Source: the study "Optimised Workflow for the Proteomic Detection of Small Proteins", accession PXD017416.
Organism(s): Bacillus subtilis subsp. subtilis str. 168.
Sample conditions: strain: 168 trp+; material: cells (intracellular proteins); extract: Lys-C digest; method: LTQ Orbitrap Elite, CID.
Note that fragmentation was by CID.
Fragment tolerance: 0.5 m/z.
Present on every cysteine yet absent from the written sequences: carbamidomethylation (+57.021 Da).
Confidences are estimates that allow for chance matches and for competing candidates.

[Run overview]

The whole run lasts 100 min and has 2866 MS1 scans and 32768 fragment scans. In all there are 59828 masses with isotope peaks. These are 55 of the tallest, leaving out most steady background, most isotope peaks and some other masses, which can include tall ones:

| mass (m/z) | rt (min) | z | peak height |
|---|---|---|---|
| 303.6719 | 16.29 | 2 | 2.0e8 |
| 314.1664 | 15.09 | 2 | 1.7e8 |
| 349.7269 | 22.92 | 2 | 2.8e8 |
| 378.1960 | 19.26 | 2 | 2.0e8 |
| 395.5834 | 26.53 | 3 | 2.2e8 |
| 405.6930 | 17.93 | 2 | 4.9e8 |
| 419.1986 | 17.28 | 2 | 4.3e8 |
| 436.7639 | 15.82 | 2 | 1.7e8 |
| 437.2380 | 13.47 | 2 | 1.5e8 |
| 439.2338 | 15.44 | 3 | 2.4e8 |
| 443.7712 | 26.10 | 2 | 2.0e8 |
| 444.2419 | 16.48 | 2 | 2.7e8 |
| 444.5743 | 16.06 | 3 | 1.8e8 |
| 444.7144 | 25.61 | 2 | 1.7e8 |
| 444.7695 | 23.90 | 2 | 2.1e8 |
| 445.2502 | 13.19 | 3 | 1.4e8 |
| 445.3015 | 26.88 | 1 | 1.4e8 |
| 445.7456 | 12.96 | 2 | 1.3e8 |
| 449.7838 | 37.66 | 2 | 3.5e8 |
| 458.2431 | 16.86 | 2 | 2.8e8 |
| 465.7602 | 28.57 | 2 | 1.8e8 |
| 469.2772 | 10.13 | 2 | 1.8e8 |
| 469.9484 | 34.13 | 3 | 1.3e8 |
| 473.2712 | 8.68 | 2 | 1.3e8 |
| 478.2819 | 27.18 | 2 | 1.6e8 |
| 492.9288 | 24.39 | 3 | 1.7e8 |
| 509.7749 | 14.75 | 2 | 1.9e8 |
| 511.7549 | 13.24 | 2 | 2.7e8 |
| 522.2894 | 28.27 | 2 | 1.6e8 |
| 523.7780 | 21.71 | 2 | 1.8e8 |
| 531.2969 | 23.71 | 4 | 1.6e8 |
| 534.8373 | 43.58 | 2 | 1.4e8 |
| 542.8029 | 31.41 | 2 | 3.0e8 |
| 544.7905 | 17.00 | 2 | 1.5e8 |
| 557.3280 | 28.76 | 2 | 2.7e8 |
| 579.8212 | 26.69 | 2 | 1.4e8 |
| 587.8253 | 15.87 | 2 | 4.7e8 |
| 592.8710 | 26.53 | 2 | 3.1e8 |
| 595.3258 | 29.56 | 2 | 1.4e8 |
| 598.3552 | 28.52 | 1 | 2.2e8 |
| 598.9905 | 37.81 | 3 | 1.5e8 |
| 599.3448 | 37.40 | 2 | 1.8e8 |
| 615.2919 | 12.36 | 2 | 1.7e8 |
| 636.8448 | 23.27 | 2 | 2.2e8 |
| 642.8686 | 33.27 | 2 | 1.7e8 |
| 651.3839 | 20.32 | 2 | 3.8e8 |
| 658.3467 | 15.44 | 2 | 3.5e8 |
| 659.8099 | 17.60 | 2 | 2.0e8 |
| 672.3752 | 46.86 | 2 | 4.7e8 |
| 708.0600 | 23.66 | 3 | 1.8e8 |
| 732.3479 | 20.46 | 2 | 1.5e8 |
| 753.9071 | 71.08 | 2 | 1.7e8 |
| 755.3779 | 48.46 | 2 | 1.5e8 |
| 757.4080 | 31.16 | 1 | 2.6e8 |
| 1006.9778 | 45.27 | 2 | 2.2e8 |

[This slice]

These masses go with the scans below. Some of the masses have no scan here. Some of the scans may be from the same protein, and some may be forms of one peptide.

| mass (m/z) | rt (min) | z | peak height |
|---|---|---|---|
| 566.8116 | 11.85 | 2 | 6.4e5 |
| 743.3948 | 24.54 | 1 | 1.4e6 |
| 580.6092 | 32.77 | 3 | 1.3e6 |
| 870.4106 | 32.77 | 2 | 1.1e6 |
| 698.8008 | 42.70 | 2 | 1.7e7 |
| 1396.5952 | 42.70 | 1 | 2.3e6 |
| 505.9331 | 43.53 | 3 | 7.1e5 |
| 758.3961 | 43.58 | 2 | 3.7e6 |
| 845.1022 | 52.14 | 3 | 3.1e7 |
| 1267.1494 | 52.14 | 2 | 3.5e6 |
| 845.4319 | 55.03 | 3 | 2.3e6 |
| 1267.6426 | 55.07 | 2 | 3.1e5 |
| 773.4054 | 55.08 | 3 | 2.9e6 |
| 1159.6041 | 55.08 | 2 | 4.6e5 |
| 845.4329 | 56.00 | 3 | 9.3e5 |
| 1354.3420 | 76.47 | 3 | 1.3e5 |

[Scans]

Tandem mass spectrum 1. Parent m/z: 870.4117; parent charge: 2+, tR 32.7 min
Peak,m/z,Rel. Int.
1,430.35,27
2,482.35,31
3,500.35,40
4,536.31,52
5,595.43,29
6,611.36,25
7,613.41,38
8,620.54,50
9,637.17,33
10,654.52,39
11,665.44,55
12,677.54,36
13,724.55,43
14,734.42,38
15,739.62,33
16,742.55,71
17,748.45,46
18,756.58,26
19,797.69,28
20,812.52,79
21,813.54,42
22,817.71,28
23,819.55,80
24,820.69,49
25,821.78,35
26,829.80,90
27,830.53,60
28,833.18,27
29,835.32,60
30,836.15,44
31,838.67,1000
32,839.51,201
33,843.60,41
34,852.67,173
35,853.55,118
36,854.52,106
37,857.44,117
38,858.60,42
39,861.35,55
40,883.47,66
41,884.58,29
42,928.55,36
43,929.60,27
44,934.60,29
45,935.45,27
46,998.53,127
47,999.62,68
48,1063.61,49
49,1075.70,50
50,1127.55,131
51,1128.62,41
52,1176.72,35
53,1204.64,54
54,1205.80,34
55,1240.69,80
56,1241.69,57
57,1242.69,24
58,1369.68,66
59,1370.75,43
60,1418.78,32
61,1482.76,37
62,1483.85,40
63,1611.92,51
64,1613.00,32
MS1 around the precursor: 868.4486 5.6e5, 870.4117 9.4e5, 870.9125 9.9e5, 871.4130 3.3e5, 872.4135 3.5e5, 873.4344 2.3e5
Leading candidate: KEIELEDAFENM(+15.99)GAK (99%)
From: Chaperonin GroEL (groEL, P28598)
Ions assigned:
m/z 536.31: y5
m/z 665.44: y6
m/z 812.52: y7
m/z 883.47: y8
m/z 998.53: y9
m/z 1127.55: y10
m/z 1240.69: y11
m/z 1369.68: y12
m/z 1482.76: y13
m/z 1611.92: y14
m/z 500.35: b4
m/z 613.41: b5
m/z 742.55: b6
m/z 857.44: b7
m/z 928.55: b8
m/z 1075.70: b9
m/z 1204.64: b10
m/z 482.35: b4-H2O
m/z 595.43: b5-H2O
m/z 724.55: b6-H2O
m/z 813.54: y7 isotope
m/z 858.60: b7 isotope
m/z 884.58: y8 isotope
m/z 929.60: b8 isotope
m/z 999.62: y9 isotope
m/z 1128.62: y10 isotope
m/z 1205.80: b10 isotope
m/z 1241.69: y11 isotope
m/z 1370.75: y12 isotope
m/z 1483.85: y13 isotope
m/z 1613.00: y14 isotope

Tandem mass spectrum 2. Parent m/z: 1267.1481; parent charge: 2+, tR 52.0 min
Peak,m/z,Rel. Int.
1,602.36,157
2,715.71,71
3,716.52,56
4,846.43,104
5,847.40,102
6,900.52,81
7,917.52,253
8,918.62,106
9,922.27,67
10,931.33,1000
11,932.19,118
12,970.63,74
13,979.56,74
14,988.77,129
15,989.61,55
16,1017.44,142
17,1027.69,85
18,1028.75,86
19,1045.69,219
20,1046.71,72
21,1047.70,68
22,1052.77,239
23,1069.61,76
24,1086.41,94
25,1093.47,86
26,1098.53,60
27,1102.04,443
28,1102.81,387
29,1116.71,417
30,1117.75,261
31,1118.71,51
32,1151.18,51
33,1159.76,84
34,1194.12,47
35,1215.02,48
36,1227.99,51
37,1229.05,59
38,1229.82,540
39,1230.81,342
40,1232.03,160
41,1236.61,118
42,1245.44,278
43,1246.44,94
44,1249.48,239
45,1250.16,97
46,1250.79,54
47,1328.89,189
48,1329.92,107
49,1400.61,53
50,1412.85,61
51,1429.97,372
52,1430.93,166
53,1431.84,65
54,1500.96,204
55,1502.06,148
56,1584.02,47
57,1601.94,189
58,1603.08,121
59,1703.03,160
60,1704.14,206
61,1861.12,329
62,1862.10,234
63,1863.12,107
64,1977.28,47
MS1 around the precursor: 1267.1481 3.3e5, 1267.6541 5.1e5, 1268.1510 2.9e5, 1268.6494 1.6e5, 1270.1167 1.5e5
Leading candidate: TNDVAGDGTTTATVLAQAMIREGLK (99%)
From: Chaperonin GroEL (groEL, P28598)
Ions assigned:
m/z 602.36: y5
m/z 917.52: y8
m/z 1045.69: y9
m/z 1116.71: y10
m/z 1229.82: y11
m/z 1328.89: y12
m/z 1429.97: y13
m/z 1500.96: y14
m/z 1601.94: y15
m/z 1703.03: y16
m/z 1861.12: y18
m/z 931.33: y18^2
m/z 988.77: y19^2
m/z 1017.44: y20^2
m/z 1052.77: y21^2
m/z 1102.04: y22^2
m/z 1159.76: y23^2
m/z 1194.12: b24^2
m/z 900.52: y8-NH3
m/z 1027.69: y9-H2O
m/z 1412.85: y13-NH3
m/z 1584.02: y15-H2O
m/z 922.27: y18-H2O^2
m/z 979.56: y19-H2O^2
m/z 1400.61: b15-NH3
m/z 918.62: y8 isotope
m/z 1046.71: y9 isotope
m/z 1117.75: y10 isotope
m/z 1230.81: y11 isotope
m/z 1329.92: y12 isotope
m/z 1430.93: y13 isotope
m/z 1502.06: y14 isotope
m/z 1603.08: y15 isotope
m/z 1704.14: y16 isotope
m/z 1862.10: y18 isotope

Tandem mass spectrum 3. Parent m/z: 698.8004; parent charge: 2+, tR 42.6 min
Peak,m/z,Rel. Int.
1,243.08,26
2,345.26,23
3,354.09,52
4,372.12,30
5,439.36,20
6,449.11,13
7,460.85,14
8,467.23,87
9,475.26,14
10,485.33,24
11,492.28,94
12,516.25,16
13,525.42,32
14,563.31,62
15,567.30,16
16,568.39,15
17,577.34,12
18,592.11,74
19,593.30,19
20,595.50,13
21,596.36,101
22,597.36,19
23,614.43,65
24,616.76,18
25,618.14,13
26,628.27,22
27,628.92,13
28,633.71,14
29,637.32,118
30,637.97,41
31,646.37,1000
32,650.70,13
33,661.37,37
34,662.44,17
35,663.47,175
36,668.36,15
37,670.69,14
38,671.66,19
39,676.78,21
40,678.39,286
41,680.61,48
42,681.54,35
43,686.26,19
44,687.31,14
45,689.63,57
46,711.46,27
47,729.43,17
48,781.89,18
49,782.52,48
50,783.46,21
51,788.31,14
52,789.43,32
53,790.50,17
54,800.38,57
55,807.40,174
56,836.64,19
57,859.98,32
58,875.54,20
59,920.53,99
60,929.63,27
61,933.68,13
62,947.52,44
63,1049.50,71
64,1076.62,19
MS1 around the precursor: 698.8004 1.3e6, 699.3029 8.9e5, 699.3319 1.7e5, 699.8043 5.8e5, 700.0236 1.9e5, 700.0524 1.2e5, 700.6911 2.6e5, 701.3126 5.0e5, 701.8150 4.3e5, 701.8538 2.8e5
Leading candidate: EIELEDAFENMG (99%)
From: Chaperonin GroEL (groEL, P28598)
Ions assigned:
m/z 243.08: b2
m/z 372.12: b3
m/z 485.33: b4
m/z 614.43: b5
m/z 800.38: b7
m/z 947.52: b8
m/z 354.09: b3-H2O
m/z 467.23: b4-H2O
m/z 596.36: b5-H2O
m/z 711.46: b6-H2O
m/z 782.52: b7-H2O
m/z 929.63: b8-H2O

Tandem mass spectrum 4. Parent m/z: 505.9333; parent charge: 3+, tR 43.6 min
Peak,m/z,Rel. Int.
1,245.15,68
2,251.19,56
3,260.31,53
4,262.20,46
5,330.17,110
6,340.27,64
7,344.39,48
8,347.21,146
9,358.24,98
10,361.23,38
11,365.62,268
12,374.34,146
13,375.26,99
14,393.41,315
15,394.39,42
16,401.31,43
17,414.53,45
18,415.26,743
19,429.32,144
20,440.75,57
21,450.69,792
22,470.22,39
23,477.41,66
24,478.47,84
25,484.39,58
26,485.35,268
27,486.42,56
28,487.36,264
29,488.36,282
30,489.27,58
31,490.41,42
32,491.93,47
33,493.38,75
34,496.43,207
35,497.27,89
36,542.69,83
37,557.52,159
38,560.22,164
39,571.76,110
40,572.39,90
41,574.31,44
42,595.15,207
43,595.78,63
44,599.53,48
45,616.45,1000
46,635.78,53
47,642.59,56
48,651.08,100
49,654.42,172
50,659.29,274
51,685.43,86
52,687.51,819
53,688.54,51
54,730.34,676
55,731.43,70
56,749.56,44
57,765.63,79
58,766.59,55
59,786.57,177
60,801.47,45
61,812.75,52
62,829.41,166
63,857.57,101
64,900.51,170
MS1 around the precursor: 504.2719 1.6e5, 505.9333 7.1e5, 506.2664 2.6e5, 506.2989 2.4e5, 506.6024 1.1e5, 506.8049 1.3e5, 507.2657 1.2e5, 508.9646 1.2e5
Leading candidate: GMEQAVNVAIENLK (99%)
From: a variant or close relative of Chaperonin GroEL (groEL, P28598)
Ions assigned:
m/z 260.31: y2
m/z 374.34: y3
m/z 616.45: y5
m/z 687.51: y6
m/z 786.57: y7
m/z 365.62: b7^2
m/z 829.41: b8
m/z 415.26: b8^2
m/z 571.76: b11^2
m/z 685.43: b13^2
m/z 485.35: y4-H2O
m/z 429.32: b4-NH3
m/z 450.69: b9^2 or y8^2
m/z 730.34: b7 or y13^2
m/z 900.51: b9 or y8
m/z 688.54: y6 isotope

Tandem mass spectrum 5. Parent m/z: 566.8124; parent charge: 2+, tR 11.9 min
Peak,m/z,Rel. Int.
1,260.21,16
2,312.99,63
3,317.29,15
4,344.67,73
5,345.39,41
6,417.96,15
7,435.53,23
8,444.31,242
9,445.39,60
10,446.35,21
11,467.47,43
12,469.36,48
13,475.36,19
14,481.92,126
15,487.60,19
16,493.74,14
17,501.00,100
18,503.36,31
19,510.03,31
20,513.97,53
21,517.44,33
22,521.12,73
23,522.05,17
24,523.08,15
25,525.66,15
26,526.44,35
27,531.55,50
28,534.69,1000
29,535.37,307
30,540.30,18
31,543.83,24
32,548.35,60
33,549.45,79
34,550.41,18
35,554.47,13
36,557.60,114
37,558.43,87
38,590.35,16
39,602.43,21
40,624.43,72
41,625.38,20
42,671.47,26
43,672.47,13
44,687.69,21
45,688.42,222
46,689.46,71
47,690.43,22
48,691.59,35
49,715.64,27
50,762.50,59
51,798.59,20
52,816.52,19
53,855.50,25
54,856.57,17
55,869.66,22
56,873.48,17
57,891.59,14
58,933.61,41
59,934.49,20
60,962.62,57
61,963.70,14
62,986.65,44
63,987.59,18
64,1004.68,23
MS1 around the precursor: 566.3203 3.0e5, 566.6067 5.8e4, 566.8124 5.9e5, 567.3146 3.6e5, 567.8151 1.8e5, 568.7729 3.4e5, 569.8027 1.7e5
Leading candidate: AQAM(+15.99)IREGLK (80%)
From: Chaperonin GroEL (groEL, P28598), if the peptide is right
Ions assigned:
m/z 602.43: y5
m/z 715.64: y6
m/z 933.61: y8
m/z 467.47: y8^2
m/z 986.65: b9
m/z 855.50: b8-H2O
m/z 503.36: a5
m/z 557.60: parent-H2O^2
m/z 934.49: y8 isotope
m/z 987.59: b9 isotope

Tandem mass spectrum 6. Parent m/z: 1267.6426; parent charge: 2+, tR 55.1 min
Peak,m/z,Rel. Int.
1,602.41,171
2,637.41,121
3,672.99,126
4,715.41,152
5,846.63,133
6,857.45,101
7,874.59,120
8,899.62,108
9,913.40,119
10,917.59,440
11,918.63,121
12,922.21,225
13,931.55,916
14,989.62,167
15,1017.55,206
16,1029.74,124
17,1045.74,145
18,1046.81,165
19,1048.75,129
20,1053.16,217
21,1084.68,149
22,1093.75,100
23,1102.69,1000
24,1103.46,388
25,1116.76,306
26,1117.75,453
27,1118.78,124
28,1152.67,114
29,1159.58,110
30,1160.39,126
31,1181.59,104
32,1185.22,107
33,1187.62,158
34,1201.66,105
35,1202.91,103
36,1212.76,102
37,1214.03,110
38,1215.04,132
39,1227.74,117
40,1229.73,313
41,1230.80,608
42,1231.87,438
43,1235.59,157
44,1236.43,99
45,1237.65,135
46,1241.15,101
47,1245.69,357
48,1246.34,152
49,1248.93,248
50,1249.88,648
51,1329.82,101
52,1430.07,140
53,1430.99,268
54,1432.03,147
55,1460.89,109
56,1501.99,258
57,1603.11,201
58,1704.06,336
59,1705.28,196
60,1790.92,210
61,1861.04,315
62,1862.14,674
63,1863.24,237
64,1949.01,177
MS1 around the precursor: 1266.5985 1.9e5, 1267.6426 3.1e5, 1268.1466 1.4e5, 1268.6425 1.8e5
Relative to scan 2, this peptide measures about 0.99 Da heavier. The peaks in common include scan 2's y5, y8, y18^2 and y21^2.
Leading candidate: TNDVAGDGTTTATVLAQ(+0.98)AMIREGLK (95%)
From: Chaperonin GroEL (groEL, P28598)
Ions assigned:
m/z 602.41: y5
m/z 846.63: y7
m/z 917.59: y8
m/z 1046.81: y9
m/z 1117.75: y10
m/z 1230.80: y11
m/z 1329.82: y12
m/z 1430.99: y13
m/z 1501.99: y14
m/z 1603.11: y15
m/z 1704.06: y16
m/z 1862.14: y18
m/z 931.55: y18^2
m/z 1053.16: y21^2
m/z 1102.69: y22^2
m/z 1160.39: y23^2
m/z 899.62: y8-H2O
m/z 1029.74: y9-NH3
m/z 1212.76: y11-H2O
m/z 1187.62: b13-H2O
m/z 1460.89: a16
m/z 918.63: y8 isotope
m/z 1118.78: y10 isotope
m/z 1231.87: y11 isotope
m/z 1432.03: y13 isotope
m/z 1863.24: y18 isotope

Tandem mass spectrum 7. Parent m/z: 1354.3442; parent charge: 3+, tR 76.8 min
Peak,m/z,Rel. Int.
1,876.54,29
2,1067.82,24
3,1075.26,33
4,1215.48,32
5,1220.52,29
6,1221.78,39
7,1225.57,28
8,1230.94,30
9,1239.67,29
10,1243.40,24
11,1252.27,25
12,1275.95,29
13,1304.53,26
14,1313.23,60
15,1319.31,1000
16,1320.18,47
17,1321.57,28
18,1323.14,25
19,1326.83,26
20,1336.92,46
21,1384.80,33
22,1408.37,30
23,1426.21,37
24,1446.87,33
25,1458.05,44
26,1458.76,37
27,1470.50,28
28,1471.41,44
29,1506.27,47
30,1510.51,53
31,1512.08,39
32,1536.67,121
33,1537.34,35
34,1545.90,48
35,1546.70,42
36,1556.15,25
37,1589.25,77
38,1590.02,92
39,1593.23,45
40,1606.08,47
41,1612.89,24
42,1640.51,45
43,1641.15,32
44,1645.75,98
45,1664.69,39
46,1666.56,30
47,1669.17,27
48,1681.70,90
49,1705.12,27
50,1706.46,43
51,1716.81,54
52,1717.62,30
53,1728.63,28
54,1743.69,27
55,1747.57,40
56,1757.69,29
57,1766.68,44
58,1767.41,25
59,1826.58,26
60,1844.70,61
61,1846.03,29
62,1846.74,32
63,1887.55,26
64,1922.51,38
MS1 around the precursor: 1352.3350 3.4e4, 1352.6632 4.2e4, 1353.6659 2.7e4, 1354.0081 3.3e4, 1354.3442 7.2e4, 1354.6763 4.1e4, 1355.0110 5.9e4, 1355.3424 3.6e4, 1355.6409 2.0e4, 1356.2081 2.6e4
Leading candidate: ESIAQVAAISAADEEVGSLIAEAMERVGNDDVITIEESK via the M+1 peak (90%)
From: a variant or close relative of Chaperonin GroEL (groEL, P28598)
Ions assigned:
m/z 1319.31: y12
m/z 1545.90: y29^2
m/z 1589.25: y30^2
m/z 1645.75: y31^2
m/z 1681.70: y32^2
m/z 1716.81: y33^2
m/z 1922.51: y37^2
m/z 1536.67: y29-H2O^2
m/z 1320.18: y12 isotope

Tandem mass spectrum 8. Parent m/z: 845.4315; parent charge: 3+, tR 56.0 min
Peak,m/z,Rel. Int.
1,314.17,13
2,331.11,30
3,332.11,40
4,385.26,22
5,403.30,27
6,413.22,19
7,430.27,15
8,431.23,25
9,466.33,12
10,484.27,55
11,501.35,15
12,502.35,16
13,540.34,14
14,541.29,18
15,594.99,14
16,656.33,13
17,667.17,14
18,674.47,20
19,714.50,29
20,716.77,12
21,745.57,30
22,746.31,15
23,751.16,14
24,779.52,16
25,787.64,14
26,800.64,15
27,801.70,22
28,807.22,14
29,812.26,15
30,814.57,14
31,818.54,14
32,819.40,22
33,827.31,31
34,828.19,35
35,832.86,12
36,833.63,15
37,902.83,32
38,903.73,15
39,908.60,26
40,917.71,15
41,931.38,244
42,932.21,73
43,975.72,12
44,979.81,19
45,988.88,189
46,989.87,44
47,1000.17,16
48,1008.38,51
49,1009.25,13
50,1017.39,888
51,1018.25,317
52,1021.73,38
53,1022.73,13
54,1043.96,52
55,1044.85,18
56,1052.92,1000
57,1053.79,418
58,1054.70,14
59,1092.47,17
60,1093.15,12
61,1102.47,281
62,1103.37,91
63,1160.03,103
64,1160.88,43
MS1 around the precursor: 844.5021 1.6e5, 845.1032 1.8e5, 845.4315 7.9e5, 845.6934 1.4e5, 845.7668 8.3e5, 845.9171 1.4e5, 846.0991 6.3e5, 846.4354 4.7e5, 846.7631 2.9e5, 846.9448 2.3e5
The same neutral mass as scan 6, at another charge. Shared peaks include scan 6's y18^2, y21^2, y22^2 and y23^2.
Leading candidate: TNDVAGDGTTTATVLAQ(+0.98)AMIREGLK (65%); else TN(+0.98)DVAGDGTTTATVLAQAMIREGLK (5%)
From: Chaperonin GroEL (groEL, P28598), if the peptide is right
Ions assigned, taking the likeliest candidate:
m/z 931.38: y18^2
m/z 988.88: y19^2
m/z 1017.39: y20^2
m/z 1052.92: y21^2
m/z 1102.47: y22^2
m/z 1160.03: y23^2
m/z 331.11: b3
m/z 484.27: b5-NH3

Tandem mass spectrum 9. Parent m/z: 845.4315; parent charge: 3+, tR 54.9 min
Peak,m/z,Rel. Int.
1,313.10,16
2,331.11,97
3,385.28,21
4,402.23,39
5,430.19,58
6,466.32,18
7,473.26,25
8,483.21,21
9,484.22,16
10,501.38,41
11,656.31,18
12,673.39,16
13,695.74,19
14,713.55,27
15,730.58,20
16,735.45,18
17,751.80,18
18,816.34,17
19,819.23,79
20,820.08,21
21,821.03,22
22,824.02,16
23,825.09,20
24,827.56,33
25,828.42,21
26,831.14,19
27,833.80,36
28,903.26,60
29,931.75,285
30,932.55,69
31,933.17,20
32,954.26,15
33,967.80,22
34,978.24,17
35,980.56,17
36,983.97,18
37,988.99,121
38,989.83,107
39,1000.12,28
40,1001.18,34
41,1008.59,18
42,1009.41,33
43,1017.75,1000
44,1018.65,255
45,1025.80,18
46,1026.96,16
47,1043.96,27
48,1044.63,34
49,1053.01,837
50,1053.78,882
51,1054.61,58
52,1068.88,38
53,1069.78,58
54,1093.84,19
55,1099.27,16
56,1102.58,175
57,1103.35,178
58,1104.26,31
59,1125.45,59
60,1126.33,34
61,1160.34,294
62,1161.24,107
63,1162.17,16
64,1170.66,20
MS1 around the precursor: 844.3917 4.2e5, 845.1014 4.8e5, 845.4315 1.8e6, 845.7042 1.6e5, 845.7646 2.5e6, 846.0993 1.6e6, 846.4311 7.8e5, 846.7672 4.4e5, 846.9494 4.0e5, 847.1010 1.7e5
Same neutral mass as scan 6, in a different charge state and at about the same time. The peaks in common include that scan's y18^2, y21^2, y22^2 and y23^2.
Leading candidate: TNDVAGDGTTTATVLAQ(+0.98)AMIREGLK (80%)
From: Chaperonin GroEL (groEL, P28598), if the peptide is right
Ions assigned:
m/z 903.26: y17^2
m/z 931.75: y18^2
m/z 988.99: y19^2
m/z 1017.75: y20^2
m/z 1053.01: y21^2
m/z 1102.58: y22^2
m/z 1160.34: y23^2
m/z 331.11: b3
m/z 430.19: b4
m/z 501.38: b5
m/z 483.21: b5-H2O
m/z 402.23: a4

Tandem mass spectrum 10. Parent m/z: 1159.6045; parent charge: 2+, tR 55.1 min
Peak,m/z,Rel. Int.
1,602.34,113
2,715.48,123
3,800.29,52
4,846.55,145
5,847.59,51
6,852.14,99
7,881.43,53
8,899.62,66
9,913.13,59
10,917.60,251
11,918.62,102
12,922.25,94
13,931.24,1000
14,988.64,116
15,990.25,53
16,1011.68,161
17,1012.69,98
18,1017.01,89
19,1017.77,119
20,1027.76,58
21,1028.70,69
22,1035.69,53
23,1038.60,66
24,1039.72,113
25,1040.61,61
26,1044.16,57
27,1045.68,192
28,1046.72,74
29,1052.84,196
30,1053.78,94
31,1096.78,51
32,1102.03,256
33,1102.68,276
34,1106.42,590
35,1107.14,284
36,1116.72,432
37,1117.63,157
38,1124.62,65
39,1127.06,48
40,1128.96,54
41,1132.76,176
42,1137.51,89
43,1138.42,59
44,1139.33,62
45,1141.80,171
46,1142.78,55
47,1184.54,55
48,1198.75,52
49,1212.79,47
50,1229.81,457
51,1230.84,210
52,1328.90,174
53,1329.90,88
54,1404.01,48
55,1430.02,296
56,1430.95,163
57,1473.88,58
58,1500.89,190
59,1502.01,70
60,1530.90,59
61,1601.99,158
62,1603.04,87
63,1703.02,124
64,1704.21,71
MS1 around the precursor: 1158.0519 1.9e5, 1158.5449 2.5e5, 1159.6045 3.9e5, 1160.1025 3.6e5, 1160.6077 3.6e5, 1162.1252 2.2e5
Relative to scan 2, this peptide measures about 215.09 Da lighter. Recurring here: scan 2's y12, y13, y14, y15, y16, y18^2, y19^2 and y21^2.
Leading candidate: DVAGDGTTTATVLAQAMIREGLK (99%)
From: Chaperonin GroEL (groEL, P28598)
Ions assigned:
m/z 602.34: y5
m/z 715.48: y6
m/z 846.55: y7
m/z 917.60: y8
m/z 1045.68: y9
m/z 1116.72: y10
m/z 1229.81: y11
m/z 1328.90: y12
m/z 1430.02: y13
m/z 1500.89: y14
m/z 1601.99: y15
m/z 1703.02: y16
m/z 852.14: y16^2
m/z 931.24: y18^2
m/z 988.64: y19^2
m/z 1052.84: y21^2
m/z 899.62: y8-H2O
m/z 1027.76: y9-H2O
m/z 1028.70: y9-NH3
m/z 1212.79: y11-NH3
m/z 922.25: y18-H2O^2
m/z 800.29: b9-H2O
m/z 1184.54: b13-H2O
m/z 847.59: y7 isotope
m/z 918.62: y8 isotope
m/z 1046.72: y9 isotope
m/z 1117.63: y10 isotope
m/z 1230.84: y11 isotope
m/z 1329.90: y12 isotope
m/z 1430.95: y13 isotope
m/z 1502.01: y14 isotope
m/z 1603.04: y15 isotope
m/z 1704.21: y16 isotope

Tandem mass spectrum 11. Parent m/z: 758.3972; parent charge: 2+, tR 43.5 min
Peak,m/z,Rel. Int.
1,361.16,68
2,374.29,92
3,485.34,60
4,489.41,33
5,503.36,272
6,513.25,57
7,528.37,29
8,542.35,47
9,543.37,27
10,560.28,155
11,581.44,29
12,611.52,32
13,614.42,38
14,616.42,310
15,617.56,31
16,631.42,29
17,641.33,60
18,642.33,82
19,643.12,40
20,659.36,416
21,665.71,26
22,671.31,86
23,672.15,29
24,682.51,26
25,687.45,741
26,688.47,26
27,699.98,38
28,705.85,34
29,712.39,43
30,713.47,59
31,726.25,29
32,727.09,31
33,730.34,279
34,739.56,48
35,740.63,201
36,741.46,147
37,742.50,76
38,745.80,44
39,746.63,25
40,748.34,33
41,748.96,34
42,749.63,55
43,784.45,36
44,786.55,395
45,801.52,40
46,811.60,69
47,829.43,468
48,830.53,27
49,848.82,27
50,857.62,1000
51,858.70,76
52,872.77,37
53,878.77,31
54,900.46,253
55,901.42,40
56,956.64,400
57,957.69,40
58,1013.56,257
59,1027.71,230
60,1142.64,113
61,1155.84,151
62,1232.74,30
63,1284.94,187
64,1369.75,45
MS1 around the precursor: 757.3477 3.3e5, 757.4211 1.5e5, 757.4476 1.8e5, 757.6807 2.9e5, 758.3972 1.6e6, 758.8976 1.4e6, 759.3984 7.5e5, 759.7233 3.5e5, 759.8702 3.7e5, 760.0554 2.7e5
The same neutral mass as scan 4, in a different charge state and at about the same time. Recurring here: scan 4's b8, y3, y5, y6 and y7.
Leading candidate: GMEQAVNVAIENLK (99%)
From: a variant or close relative of Chaperonin GroEL (groEL, P28598)
Ions assigned:
m/z 374.29: y3
m/z 503.36: y4
m/z 616.42: y5
m/z 687.45: y6
m/z 786.55: y7
m/z 730.34: b7
m/z 829.43: b8
m/z 900.46: b9
m/z 1013.56: b10
m/z 1142.64: b11
m/z 1369.75: b13
m/z 485.34: y4-H2O
m/z 712.39: b7-H2O
m/z 617.56: y5 isotope
m/z 688.47: y6 isotope
m/z 830.53: b8 isotope
m/z 901.42: b9 isotope

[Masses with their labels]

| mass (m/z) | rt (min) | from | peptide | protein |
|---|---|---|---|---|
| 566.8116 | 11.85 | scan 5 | AQAM(+15.99)IREGLK (uncertain) | groEL, if the peptide is right |
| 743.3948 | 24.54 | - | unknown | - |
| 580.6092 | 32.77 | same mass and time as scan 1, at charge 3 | KEIELEDAFENM(+15.99)GAK | groEL |
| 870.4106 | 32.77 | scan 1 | KEIELEDAFENM(+15.99)GAK | groEL |
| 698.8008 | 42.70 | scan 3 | EIELEDAFENMG | groEL |
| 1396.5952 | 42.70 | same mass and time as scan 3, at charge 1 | EIELEDAFENMG | groEL |
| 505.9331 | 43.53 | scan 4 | GMEQAVNVAIENLK | a variant or close relative of groEL |
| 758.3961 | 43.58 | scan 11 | GMEQAVNVAIENLK | a variant or close relative of groEL |
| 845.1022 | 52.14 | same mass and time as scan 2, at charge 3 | TNDVAGDGTTTATVLAQAMIREGLK | groEL |
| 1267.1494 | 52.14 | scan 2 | TNDVAGDGTTTATVLAQAMIREGLK | groEL |
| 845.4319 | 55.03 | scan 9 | TNDVAGDGTTTATVLAQ(+0.98)AMIREGLK (uncertain) | groEL, if the peptide is right |
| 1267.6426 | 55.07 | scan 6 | TNDVAGDGTTTATVLAQ(+0.98)AMIREGLK | groEL |
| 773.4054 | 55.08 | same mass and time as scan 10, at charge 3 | DVAGDGTTTATVLAQAMIREGLK | groEL |
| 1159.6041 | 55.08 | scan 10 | DVAGDGTTTATVLAQAMIREGLK | groEL |
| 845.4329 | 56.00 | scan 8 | TNDVAGDGTTTATVLAQ(+0.98)AMIREGLK (uncertain) | groEL, if the peptide is right |
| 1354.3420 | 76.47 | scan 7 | ESIAQVAAISAADEEVGSLIAEAMERVGNDDVITIEESK via the M+1 peak | a variant or close relative of groEL |

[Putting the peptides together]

- Scans 1, 2, 3, 4, 6, 7, 10 and 11: 6 peptides of Chaperonin GroEL (groEL, P28598) or of its close relatives. Scans 5, 8 and 9 may belong here too.